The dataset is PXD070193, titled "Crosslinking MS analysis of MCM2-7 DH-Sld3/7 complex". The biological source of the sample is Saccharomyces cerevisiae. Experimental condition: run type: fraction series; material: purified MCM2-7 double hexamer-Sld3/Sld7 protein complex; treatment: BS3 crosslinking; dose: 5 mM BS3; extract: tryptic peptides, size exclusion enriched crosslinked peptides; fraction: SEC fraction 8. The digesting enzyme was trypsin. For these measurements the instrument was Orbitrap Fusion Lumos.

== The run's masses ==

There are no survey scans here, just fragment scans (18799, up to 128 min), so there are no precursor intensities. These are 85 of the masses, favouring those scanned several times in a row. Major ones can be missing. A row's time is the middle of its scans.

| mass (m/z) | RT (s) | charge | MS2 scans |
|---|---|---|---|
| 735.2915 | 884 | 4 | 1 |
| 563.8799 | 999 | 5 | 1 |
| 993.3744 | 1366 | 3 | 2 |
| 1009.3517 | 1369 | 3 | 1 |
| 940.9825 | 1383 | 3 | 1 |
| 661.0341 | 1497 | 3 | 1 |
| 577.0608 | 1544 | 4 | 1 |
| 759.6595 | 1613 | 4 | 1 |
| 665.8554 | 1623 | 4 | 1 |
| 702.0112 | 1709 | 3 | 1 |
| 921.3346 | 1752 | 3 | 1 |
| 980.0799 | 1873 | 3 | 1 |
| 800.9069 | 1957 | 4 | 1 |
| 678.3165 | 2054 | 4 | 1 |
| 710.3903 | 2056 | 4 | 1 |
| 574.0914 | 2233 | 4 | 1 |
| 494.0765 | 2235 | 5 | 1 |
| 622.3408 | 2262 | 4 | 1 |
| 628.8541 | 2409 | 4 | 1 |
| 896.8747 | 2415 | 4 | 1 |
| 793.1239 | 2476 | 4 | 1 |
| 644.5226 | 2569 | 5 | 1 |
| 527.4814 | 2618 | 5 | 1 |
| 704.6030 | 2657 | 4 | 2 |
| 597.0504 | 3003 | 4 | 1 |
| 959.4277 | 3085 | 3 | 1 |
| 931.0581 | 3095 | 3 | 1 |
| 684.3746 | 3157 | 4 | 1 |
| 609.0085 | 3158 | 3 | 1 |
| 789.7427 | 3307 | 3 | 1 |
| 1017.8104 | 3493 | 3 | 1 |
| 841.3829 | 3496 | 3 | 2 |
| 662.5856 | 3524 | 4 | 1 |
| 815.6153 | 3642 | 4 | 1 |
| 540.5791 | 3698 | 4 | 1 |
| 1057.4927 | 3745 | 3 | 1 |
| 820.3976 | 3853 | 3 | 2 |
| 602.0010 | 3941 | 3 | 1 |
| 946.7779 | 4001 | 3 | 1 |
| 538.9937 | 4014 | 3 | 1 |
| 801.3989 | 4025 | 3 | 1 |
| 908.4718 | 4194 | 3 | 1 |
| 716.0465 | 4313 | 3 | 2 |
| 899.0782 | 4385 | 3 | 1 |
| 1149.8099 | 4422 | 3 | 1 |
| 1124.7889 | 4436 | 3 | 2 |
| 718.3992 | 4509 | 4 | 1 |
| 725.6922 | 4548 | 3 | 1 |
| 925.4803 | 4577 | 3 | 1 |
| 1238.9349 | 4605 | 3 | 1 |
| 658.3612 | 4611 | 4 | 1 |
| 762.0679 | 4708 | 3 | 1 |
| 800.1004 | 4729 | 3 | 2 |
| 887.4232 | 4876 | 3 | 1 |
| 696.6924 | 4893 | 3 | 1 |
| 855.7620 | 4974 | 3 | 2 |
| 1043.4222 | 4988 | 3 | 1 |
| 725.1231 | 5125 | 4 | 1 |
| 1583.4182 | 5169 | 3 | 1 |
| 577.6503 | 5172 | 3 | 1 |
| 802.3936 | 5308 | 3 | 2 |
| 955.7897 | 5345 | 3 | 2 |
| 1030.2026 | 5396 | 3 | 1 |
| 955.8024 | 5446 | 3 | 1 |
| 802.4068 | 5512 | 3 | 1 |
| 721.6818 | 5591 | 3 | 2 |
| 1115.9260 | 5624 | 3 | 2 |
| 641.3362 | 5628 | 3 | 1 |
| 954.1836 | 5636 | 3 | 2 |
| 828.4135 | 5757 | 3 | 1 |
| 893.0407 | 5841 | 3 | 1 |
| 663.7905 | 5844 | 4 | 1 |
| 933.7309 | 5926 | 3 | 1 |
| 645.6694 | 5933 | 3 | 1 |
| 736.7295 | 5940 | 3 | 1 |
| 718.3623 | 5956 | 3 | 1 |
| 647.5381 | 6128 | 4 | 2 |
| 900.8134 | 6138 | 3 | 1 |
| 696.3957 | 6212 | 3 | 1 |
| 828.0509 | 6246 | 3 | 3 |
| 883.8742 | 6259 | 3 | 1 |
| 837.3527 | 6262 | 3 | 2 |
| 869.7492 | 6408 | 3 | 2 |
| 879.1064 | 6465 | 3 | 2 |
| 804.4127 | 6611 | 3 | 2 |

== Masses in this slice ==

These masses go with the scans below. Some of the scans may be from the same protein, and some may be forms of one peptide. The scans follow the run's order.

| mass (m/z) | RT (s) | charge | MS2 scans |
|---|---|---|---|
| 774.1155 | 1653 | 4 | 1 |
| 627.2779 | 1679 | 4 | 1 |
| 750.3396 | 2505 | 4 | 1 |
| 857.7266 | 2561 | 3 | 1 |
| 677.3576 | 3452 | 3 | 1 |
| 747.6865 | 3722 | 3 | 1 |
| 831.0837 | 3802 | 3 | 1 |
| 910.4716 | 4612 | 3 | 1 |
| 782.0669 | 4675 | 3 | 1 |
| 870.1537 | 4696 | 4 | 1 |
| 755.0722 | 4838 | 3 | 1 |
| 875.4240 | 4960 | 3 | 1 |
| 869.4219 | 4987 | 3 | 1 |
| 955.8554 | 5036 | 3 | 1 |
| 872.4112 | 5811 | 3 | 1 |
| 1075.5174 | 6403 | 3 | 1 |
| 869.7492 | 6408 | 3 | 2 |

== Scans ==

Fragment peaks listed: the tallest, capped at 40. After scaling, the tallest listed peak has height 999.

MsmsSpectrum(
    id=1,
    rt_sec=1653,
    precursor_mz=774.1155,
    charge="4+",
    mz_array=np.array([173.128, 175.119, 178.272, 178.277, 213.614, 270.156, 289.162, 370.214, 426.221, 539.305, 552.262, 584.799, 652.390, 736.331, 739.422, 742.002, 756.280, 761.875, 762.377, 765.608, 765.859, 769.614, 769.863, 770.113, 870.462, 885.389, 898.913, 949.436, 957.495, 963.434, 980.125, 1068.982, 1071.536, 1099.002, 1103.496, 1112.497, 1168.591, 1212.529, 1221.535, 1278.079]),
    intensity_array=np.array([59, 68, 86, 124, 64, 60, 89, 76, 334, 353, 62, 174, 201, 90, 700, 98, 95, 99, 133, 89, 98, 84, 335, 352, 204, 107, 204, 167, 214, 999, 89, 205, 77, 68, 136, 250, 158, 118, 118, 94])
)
Candidate: GVIQE[Dehydrated]P[Oxidation]ARC[Carbamidomethyl]ERIDC[Carbamidomethyl]NEPNSMSLIHNR (0.40)
Matched peaks:
175.119,y(1)
213.614,y(3)++
270.156,y(4)++
289.162,y(2)
370.214,y(6)++
426.221,y(3)
539.305,y(4)
584.799,y(10)++
652.390,y(5)
739.422,y(6)
742.002,b(19)+++
761.875,b(13)++
762.377,b(13)++ isotope
769.614,p-H2O++++
769.863,p-NH3++++
770.113,p-NH3++++ isotope
870.462,y(7)
898.913,b(15)++
957.495,y(8)
963.434,b(16)++
1068.982,b(18)++
1071.536,y(9)
1103.496,b(19)-H2O++
1112.497,b(19)++
1168.591,y(10)
1212.529,b(21)-H2O++
1221.535,b(21)++
1278.079,b(22)++

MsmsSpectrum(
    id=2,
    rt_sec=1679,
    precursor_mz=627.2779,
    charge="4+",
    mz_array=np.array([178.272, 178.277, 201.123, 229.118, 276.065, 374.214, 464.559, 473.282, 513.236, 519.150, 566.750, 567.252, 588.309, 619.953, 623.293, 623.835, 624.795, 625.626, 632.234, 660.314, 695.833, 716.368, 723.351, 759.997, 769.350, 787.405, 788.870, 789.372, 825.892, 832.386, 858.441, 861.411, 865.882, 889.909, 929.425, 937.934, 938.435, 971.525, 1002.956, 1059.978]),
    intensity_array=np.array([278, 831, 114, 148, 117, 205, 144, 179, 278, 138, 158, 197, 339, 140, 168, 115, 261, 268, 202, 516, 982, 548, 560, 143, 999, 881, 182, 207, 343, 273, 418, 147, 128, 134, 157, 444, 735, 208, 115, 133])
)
Candidate: IDC[Carbamidomethyl]NEPNSMSLIH[Oxidation]NRC[Carbamidomethyl]S[Dehydrated]FADK (0.40)
Matched peaks:
201.123,a(2)
229.118,b(2)
519.150,int DC[Carbamidomethyl]NE
566.750,y(9)++
567.252,y(9)++ isotope
623.293,y(10)++
625.626,y(16)+++
632.234,b(5)
723.351,y(12)++
759.997,y(19)+++
788.870,y(13)++
789.372,y(13)++ isotope
832.386,y(14)++
929.425,y(16)-NH3++
937.934,y(16)++
938.435,y(16)++ isotope

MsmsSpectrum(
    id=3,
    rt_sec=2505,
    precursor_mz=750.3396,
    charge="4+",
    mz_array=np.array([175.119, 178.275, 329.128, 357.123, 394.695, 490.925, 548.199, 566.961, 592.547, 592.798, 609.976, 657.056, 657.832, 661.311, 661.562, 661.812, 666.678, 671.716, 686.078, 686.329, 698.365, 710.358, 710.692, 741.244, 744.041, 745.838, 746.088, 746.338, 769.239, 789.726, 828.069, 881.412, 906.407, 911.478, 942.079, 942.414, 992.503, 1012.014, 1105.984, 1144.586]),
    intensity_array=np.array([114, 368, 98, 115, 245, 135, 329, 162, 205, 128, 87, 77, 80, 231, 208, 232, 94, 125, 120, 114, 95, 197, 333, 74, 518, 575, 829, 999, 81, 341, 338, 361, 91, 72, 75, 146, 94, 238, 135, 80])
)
Candidate: C[Carbamidomethyl]N[Ammonia-loss]VC[Carbamidomethyl]DHTMAVEIDRGVIQEPARC[Carbamidomethyl]ER (0.70)
Matched peaks:
175.119,y(1)
329.128,a(3)
357.123,b(3)
394.695,y(6)++
490.925,y(12)+++
566.961,y(14)+++
609.976,y(15)+++
657.832,y(11)++
661.311,y(22)++++
661.562,y(22)++++ isotope
661.812,y(22)++++ 2nd isotope
666.678,y(17)+++
686.078,y(23)++++
686.329,y(23)++++ isotope
710.358,y(18)+++
710.692,y(18)+++ isotope
741.244,a(6)
744.041,y(19)+++
745.838,p-H2O++++
746.088,p-NH3++++
746.338,p-NH3++++ isotope
769.239,b(6)
789.726,y(20)+++
828.069,y(21)+++
881.412,y(22)+++
942.079,b(24)+++
942.414,b(24)+++ isotope
1105.984,b(19)++

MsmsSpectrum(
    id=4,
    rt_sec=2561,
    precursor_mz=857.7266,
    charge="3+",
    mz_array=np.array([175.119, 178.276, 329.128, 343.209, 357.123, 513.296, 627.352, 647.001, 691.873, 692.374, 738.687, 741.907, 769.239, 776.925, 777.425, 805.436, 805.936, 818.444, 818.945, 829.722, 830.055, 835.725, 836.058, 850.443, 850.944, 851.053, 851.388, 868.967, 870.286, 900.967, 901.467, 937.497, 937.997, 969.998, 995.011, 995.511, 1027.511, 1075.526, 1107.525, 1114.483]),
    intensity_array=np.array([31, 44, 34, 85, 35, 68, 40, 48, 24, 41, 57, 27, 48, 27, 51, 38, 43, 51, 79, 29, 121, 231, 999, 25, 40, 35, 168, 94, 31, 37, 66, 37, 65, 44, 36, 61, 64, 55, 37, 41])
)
Candidate: C[Carbamidomethyl]N[Deamidated]VC[Carbamidomethyl]DHTMAVEIDRGVIQEPAR (0.75)
Matched peaks:
175.119,y(1)
343.209,y(3)
357.123,b(3)-H2O
513.296,y(9)++
627.352,y(11)++
691.873,y(12)++
769.239,b(6)-H2O
776.925,y(14)++
870.286,b(7)-H2O

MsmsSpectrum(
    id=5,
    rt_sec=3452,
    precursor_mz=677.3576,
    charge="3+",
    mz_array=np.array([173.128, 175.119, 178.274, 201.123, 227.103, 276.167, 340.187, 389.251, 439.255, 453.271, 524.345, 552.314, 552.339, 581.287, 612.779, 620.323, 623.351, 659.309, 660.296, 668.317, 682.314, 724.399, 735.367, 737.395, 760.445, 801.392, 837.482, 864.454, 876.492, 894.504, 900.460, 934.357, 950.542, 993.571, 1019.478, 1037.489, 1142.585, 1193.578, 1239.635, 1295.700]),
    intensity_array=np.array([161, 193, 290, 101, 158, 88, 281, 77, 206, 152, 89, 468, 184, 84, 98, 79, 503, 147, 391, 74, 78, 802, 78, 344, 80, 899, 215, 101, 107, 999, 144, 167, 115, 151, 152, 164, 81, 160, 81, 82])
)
Candidate: GVYTSGK[Acetyl]GSSAVGLTAYITR (0.85)
Matched peaks:
175.119,y(1)
276.167,y(2)
389.251,y(3)
552.314,y(4)
623.351,y(5)
724.399,y(6)
735.367,b(7)
837.482,y(7)
876.492,y(8)-H2O
894.504,y(8)
993.571,y(9)
1019.478,b(11)-H2O
1037.489,b(11)
1193.578,b(13)
1295.700,y(13)

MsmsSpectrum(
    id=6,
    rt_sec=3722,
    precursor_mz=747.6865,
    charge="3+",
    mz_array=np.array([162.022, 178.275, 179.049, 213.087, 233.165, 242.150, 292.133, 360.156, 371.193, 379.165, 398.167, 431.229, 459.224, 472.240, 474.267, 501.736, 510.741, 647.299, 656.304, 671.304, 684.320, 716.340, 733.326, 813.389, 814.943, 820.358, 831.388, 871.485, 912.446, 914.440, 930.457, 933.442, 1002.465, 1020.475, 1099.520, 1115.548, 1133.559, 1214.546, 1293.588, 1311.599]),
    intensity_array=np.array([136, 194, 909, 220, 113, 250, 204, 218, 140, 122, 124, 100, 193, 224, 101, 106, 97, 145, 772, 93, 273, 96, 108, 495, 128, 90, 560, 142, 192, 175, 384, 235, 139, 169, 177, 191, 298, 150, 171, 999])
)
Candidate: LQETPDFVPDGQTPHSISLC[Carbamidomethyl] (0.99)
Matched peaks:
179.049,y(1)
213.087,int PD
242.150,b(2)
292.133,y(2)
360.156,int PDF
371.193,b(3)
379.165,y(3)
398.167,int PDGQ
459.224,int PDFV
472.240,b(4)
647.299,y(12)-H2O++
656.304,y(12)++
671.304,int PDFVPD
684.320,b(6)
716.340,y(6)
813.389,y(7)
831.388,b(7)
912.446,b(8)-H2O
914.440,y(8)
930.457,b(8)
1099.520,y(10)
1214.546,y(11)
1293.588,y(12)-H2O
1311.599,y(12)

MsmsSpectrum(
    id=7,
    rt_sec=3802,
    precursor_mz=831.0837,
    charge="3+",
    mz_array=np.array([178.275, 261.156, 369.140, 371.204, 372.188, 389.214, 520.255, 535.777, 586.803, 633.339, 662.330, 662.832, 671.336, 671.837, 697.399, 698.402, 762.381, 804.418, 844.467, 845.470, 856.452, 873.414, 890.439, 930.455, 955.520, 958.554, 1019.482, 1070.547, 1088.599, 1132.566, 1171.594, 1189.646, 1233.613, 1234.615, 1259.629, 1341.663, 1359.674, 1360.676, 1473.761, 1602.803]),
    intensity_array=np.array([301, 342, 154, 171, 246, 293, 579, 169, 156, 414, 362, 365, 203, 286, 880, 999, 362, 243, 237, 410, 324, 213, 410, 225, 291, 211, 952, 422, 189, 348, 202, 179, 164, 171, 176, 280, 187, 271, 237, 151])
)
Candidate: VSDK[Acetyl]RLDVDTSTIEQELMQNK (0.90)
Matched peaks:
261.156,y(2)
371.204,y(3)-H2O
372.188,y(3)-NH3
389.214,y(3)
520.255,y(4)
535.777,b(9)++
633.339,y(5)
671.336,b(12)-H2O++
671.837,b(12)-H2O++ isotope
762.381,y(6)
856.452,b(7)
873.414,y(7)-NH3
890.439,y(7)
955.520,b(8)
1019.482,y(8)
1070.547,b(9)
1132.566,y(9)
1171.594,b(10)
1233.613,y(10)
1234.615,y(10) isotope
1341.663,b(12)-H2O
1359.674,b(12)
1360.676,b(12) isotope

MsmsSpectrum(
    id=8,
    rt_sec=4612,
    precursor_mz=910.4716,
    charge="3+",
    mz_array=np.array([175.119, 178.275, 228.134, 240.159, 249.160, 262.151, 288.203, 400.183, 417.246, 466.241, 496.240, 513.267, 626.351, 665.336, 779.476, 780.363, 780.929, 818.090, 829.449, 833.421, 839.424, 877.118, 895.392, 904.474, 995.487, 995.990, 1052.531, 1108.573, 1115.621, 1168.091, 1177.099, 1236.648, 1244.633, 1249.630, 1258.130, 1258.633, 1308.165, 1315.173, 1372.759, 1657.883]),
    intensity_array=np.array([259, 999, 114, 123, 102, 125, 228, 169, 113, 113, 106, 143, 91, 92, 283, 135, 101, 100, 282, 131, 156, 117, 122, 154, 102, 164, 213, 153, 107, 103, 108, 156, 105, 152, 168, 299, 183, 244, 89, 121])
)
Candidate: GDINILLC[Carbamidomethyl]GDPSTSK[Acetyl]SQILQYVHK at M+1 (0.90)
Matched peaks:
400.183,b(4)
496.240,b(5)-NH3
513.267,b(5)
626.351,b(6)
780.929,y(13)++
829.449,y(14)++
995.487,y(17)++
995.990,y(17)++ isotope
1108.573,y(19)++
1115.621,y(9)
1372.759,y(11)
1657.883,y(14)

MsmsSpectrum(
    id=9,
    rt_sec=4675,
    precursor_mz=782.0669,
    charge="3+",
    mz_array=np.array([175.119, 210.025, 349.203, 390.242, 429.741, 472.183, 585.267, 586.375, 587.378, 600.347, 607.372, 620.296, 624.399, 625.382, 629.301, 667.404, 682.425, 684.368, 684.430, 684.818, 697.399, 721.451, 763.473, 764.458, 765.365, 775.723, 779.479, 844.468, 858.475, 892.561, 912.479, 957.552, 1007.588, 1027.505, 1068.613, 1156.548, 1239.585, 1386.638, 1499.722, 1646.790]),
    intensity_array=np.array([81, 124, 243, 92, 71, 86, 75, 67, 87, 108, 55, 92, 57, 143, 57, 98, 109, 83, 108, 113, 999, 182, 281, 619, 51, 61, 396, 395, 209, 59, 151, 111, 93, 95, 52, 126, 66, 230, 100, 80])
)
Candidate: YNPNLPVT[Phospho]ENIDLPPPLLSR at M+2 (0.90)
Matched peaks:
175.119,y(1)
390.242,y(7)++
472.183,b(4)-NH3
585.267,b(5)-NH3
682.425,y(6)
775.723,p-NH3+++
779.479,y(7)
892.561,y(8)
1007.588,y(9)

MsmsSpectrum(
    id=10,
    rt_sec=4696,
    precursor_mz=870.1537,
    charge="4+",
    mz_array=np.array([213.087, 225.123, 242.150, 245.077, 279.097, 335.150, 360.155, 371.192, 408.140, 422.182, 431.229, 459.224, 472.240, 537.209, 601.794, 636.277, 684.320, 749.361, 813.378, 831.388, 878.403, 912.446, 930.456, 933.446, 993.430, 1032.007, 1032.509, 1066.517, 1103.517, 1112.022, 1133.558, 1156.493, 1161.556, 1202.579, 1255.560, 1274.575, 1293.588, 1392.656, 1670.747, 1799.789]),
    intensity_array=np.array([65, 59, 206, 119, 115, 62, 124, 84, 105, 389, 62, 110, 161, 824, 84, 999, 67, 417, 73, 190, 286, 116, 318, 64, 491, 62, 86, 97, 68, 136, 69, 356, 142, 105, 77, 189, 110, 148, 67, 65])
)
Against scan 6, this peptide measures about 1236.55 Da heavier. Shared peaks include that scan's b(2), b(3), b(4), b(6), b(7) and b(8). Moved by the same mass, divided by the ion's charge: that scan's y(12)++ to 1274.575 (y(22)++ here).
Candidate: LQETPDFVPDGQTPHSISLC[Carbamidomethyl]VYDELVDSC[Carbamidomethyl]R (0.99)
Matched peaks:
213.087,int PD
225.123,b(2)-NH3
242.150,b(2)
245.077,int DE
279.097,int YD
335.150,y(2)
360.155,int PDF
371.192,b(3)
408.140,int YDE
422.182,y(3)
459.224,int PDFV
472.240,b(4)
537.209,y(4)
636.277,y(5)
684.320,b(6)
749.361,y(6)
813.378,b(7)-H2O
831.388,b(7)
878.403,y(7)
912.446,b(8)-H2O
930.456,b(8)
993.430,y(8)
1032.007,b(19)++
1032.509,b(19)++ isotope
1103.517,b(20)-NH3++
1112.022,b(20)++
1156.493,y(9)
1161.556,b(21)++
1255.560,y(10)
1274.575,y(22)++

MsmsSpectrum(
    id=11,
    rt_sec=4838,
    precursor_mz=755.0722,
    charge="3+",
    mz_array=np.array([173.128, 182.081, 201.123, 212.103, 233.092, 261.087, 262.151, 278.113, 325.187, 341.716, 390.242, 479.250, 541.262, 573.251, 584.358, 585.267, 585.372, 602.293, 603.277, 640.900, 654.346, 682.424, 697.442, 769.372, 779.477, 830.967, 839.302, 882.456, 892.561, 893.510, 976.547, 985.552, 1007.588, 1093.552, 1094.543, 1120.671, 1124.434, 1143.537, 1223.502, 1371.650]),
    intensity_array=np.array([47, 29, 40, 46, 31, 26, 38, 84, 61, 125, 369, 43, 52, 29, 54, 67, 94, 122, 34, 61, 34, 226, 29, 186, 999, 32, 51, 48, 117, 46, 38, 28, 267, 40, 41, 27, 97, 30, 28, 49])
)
Candidate: YNPN[Deamidated]LPVTENIDLPPPLLSR (0.65); else YNPNLPVTEN[Deamidated]IDLPPPLLSR (0.20)
Matched peaks for the leading candidate:
173.128,int VT-CO
201.123,int VT
212.103,int NP
261.087,b(2)-NH3
262.151,y(2)
278.113,b(2)
341.716,y(6)++
390.242,y(7)++
541.262,int PVTEN
585.267,b(5)-H2O
585.372,y(5)
603.277,b(5)
654.346,int PVTENI
682.424,y(6)
779.477,y(7)
830.967,y(15)++
892.561,y(8)
1007.588,y(9)
1120.671,y(10)
1143.537,b(10)
1371.650,b(12)

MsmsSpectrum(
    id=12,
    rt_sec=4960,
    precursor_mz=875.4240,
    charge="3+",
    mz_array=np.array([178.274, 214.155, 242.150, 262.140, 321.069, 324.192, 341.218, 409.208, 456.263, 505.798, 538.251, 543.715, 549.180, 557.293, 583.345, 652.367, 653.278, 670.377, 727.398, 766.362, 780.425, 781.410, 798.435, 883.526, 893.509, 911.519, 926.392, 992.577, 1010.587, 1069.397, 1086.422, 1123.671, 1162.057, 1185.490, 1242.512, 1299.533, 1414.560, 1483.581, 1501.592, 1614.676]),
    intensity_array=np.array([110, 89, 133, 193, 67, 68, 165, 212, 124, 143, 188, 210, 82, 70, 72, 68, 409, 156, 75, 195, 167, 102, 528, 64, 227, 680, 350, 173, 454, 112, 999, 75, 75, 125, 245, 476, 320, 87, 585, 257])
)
Candidate: QLVLESGALVLSDGGVC[Carbamidomethyl]C[Carbamidomethyl]IDEFDK (0.99)
Matched peaks:
214.155,a(2)
242.150,b(2)
262.140,y(2)
321.069,int C[Carbamidomethyl]C[Carbamidomethyl]
324.192,b(3)-NH3
341.218,b(3)
409.208,y(3)
538.251,y(4)
543.715,y(8)++
549.180,int C[Carbamidomethyl]C[Carbamidomethyl]ID
583.345,b(5)
652.367,b(6)-H2O
653.278,y(5)
670.377,b(6)
727.398,b(7)
766.362,y(6)
780.425,b(8)-H2O
781.410,b(8)-NH3
798.435,b(8)
883.526,a(9)
893.509,b(9)-H2O
911.519,b(9)
926.392,y(7)
992.577,b(10)-H2O
1010.587,b(10)
1069.397,y(8)-NH3
1086.422,y(8)
1123.671,b(11)
1185.490,y(9)
1242.512,y(10)
1299.533,y(11)
1414.560,y(12)
1483.581,y(13)-H2O
1501.592,y(13)
1614.676,y(14)

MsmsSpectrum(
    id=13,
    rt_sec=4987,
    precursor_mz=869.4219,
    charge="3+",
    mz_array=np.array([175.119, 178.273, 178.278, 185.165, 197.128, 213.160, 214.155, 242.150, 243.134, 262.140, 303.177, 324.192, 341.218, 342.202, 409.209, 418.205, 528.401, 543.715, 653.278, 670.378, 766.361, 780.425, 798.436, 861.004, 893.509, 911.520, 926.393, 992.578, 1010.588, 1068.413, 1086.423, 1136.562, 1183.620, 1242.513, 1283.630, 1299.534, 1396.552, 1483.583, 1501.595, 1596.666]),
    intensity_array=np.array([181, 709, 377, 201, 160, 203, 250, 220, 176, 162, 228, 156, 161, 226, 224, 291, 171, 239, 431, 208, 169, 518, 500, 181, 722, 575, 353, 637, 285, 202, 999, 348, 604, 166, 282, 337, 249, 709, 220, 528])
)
Compared with scan 12, the neutral mass is about 18.01 Da lighter. The peaks in common include that scan's y(3), y(5), y(6), y(7), y(8), y(8)++, y(10) and y(11). Moved by the same mass: that scan's y(12) to 1396.552, y(13) to 1483.583, y(14) to 1596.666.
Candidate: QLVLESGALVLSD[Dehydrated]GGVC[Carbamidomethyl]C[Carbamidomethyl]IDEFDK (0.85); else QLVLESGALVLS[Dehydrated]DGGVC[Carbamidomethyl]C[Carbamidomethyl]IDEFDK (0.05)
Matched peaks for the leading candidate:
185.165,int LV-CO
213.160,int LV
214.155,a(2)
242.150,b(2)
243.134,int LE
262.140,y(2)
324.192,b(3)-NH3
341.218,b(3)
342.202,int VLE
409.209,y(3)
543.715,y(8)++
653.278,y(5)
670.378,b(6)
766.361,y(6)
780.425,b(8)-H2O
798.436,b(8)
893.509,b(9)-H2O
911.520,b(9)
926.393,y(7)
992.578,b(10)-H2O
1010.588,b(10)
1068.413,y(8)-H2O
1086.423,y(8)
1242.513,y(10)
1299.534,y(11)
1396.552,y(12)
1483.583,y(13)
1596.666,y(14)

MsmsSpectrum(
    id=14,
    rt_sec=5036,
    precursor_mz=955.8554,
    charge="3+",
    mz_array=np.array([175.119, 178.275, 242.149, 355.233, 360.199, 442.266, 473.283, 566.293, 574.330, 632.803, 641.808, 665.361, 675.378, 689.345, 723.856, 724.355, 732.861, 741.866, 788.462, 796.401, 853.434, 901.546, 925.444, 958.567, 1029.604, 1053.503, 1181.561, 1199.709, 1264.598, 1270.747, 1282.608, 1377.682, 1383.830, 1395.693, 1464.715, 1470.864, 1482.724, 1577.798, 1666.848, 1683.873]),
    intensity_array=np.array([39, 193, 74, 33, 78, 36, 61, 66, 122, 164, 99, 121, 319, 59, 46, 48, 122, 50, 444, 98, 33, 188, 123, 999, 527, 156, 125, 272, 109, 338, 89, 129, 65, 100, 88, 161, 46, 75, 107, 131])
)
Candidate: SVLHEVMEQQTISIAK[Acetyl]AGIITTLNAR (0.90)
Matched peaks:
175.119,y(1)
242.149,int AK[Acetyl]
355.233,int IAK[Acetyl]
360.199,y(3)
442.266,int SIAK[Acetyl]
473.283,y(4)
566.293,b(5)
574.330,y(5)
632.803,b(11)-H2O++
641.808,b(11)++
665.361,b(6)
675.378,y(6)
689.345,b(12)-H2O++
732.861,b(13)-H2O++
741.866,b(13)++
788.462,y(7)
796.401,b(7)
901.546,y(8)
925.444,b(8)
958.567,y(9)
1029.604,y(10)
1053.503,b(9)
1181.561,b(10)
1199.709,y(11)
1264.598,b(11)-H2O
1270.747,y(12)
1282.608,b(11)
1377.682,b(12)-H2O
1383.830,y(13)
1395.693,b(12)
1464.715,b(13)-H2O
1470.864,y(14)
1482.724,b(13)
1577.798,b(14)-H2O
1666.848,b(15)

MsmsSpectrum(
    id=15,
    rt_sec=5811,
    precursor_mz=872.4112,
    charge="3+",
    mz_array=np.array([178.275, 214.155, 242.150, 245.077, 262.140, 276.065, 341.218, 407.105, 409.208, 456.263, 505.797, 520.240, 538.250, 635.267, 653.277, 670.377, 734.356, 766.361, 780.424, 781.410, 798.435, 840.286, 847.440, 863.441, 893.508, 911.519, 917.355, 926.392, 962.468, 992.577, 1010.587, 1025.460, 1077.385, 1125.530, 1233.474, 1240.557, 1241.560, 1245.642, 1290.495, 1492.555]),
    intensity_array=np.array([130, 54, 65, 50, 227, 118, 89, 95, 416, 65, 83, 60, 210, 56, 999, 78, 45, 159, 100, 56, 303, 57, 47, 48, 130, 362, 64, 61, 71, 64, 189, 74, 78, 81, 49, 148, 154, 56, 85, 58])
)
Compared with scan 12, this peptide measures about 9.04 Da lighter. Recurring here: that scan's b(8), b(9), b(10), y(2), y(3), y(4), y(5) and y(6). Shifted by that mass: scan 12's y(7) to 917.355, y(8) to 1077.385, y(10) to 1233.474, y(11) to 1290.495, y(13) to 1492.555.
Candidate: QLVLESGALVLSDGGVC[Carbamidomethyl]C[Trioxidation]IDEFDK (0.90)
Matched peaks:
214.155,a(2)
242.150,b(2)
245.077,int DE
262.140,y(2)
341.218,b(3)
409.208,y(3)
520.240,y(4)-H2O
538.250,y(4)
635.267,y(5)-H2O
653.277,y(5)
670.377,b(6)
766.361,y(6)
780.424,b(8)-H2O
781.410,b(8)-NH3
798.435,b(8)
893.508,b(9)-H2O
911.519,b(9)
917.355,y(7)
992.577,b(10)-H2O
1010.587,b(10)
1077.385,y(8)
1233.474,y(10)
1290.495,y(11)
1492.555,y(13)

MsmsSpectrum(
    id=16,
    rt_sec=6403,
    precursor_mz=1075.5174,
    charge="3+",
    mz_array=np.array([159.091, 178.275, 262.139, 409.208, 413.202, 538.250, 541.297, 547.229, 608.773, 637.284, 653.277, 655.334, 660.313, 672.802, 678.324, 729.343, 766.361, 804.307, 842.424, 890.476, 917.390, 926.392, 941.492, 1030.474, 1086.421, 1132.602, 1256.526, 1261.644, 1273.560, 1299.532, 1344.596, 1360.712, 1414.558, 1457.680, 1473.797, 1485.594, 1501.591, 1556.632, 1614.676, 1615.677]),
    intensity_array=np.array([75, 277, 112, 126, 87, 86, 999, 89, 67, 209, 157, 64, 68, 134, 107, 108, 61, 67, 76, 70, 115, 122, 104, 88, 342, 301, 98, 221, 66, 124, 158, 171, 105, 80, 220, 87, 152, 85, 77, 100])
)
Compared with scan 12, this peptide measures about 600.28 Da heavier. Recurring here: scan 12's y(5), y(6), y(7), y(8), y(11), y(12), y(13) and y(14). Moved by the same mass: that scan's b(2) to 842.424 (b(7) here), b(3) to 941.492 (b(8) here).
Candidate: DVDTK[Acetyl]QLVLESGALVLSDGGVC[Carbamidomethyl]C[Carbamidomethyl]IDEFDK (0.85)
Matched peaks:
262.139,y(2)
409.208,y(3)
413.202,b(7)-NH3++
538.250,y(4)
653.277,y(5)
655.334,b(12)-H2O++
729.343,b(6)
766.361,y(6)
842.424,b(7)
926.392,y(7)
941.492,b(8)
1086.421,y(8)
1299.532,y(11)
1414.558,y(12)
1501.591,y(13)
1614.676,y(14)
1615.677,y(14) isotope

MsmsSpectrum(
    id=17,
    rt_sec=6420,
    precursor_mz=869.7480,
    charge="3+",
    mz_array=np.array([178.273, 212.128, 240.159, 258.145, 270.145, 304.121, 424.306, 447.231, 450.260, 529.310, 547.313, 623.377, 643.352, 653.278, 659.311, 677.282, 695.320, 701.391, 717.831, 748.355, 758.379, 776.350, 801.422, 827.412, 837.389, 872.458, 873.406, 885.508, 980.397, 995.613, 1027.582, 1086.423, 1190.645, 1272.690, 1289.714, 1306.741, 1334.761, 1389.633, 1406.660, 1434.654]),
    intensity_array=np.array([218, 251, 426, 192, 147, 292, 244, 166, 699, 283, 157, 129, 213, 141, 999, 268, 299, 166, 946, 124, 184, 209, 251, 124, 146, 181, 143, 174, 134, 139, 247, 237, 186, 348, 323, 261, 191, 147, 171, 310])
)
Candidate: [Gln->pyro-Glu]-QLVLESGALVLSDGGVC[Carbamidomethyl]C[Carbamidomethyl]IDEFDK (0.60)
Matched peaks:
653.278,y(5)
748.355,y(6)-H2O
1086.423,y(8)

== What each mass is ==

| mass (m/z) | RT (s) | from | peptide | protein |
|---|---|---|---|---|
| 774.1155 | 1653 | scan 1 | GVIQE[Dehydrated]P[Oxidation]ARC[Carbamidomethyl]ERIDC[Carbamidomethyl]NEPNSMSLIHNR (only a guess) | MCM4, if the peptide is right |
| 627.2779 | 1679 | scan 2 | IDC[Carbamidomethyl]NEPNSMSLIH[Oxidation]NRC[Carbamidomethyl]S[Dehydrated]FADK (only a guess) | MCM4, if the peptide is right |
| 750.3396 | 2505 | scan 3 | C[Carbamidomethyl]N[Ammonia-loss]VC[Carbamidomethyl]DHTMAVEIDRGVIQEPARC[Carbamidomethyl]ER (uncertain) | MCM4, if the peptide is right |
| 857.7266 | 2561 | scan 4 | C[Carbamidomethyl]N[Deamidated]VC[Carbamidomethyl]DHTMAVEIDRGVIQEPAR (uncertain) | MCM4, if the peptide is right |
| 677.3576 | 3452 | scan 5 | GVYTSGK[Acetyl]GSSAVGLTAYITR | MCM4 |
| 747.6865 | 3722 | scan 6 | LQETPDFVPDGQTPHSISLC[Carbamidomethyl] | MCM4 |
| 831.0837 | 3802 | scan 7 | VSDK[Acetyl]RLDVDTSTIEQELMQNK | MCM4 |
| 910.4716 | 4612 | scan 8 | GDINILLC[Carbamidomethyl]GDPSTSK[Acetyl]SQILQYVHK at M+1 | MCM4 |
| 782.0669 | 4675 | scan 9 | YNPNLPVT[Phospho]ENIDLPPPLLSR at M+2 | MCM4 |
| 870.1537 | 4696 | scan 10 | LQETPDFVPDGQTPHSISLC[Carbamidomethyl]VYDELVDSC[Carbamidomethyl]R | MCM4 |
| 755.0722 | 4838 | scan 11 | YNPN[Deamidated]LPVTENIDLPPPLLSR (site uncertain) | MCM4 |
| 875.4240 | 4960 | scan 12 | QLVLESGALVLSDGGVC[Carbamidomethyl]C[Carbamidomethyl]IDEFDK | MCM4 |
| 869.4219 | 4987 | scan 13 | QLVLESGALVLSD[Dehydrated]GGVC[Carbamidomethyl]C[Carbamidomethyl]IDEFDK (site uncertain) | MCM4 |
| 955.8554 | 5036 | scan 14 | SVLHEVMEQQTISIAK[Acetyl]AGIITTLNAR | MCM4 |
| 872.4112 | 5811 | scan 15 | QLVLESGALVLSDGGVC[Carbamidomethyl]C[Trioxidation]IDEFDK | MCM4 |
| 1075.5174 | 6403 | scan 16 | DVDTK[Acetyl]QLVLESGALVLSDGGVC[Carbamidomethyl]C[Carbamidomethyl]IDEFDK | MCM4 |
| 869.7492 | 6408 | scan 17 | [Gln->pyro-Glu]-QLVLESGALVLSDGGVC[Carbamidomethyl]C[Carbamidomethyl]IDEFDK (uncertain) | MCM4, if the peptide is right |

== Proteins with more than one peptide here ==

- Scans 5, 6, 7, 8, 9, 10, 11, 12, 13, 14, 15 and 16: 9 peptides of DNA replication licensing factor MCM4 (MCM4, P30665). These scans cover residues 399-428, 469-489, 560-583, 588-636, 643-668 and 682-701 of its 933 residues. Scans 1, 2, 3, 4 and 17 may belong here too.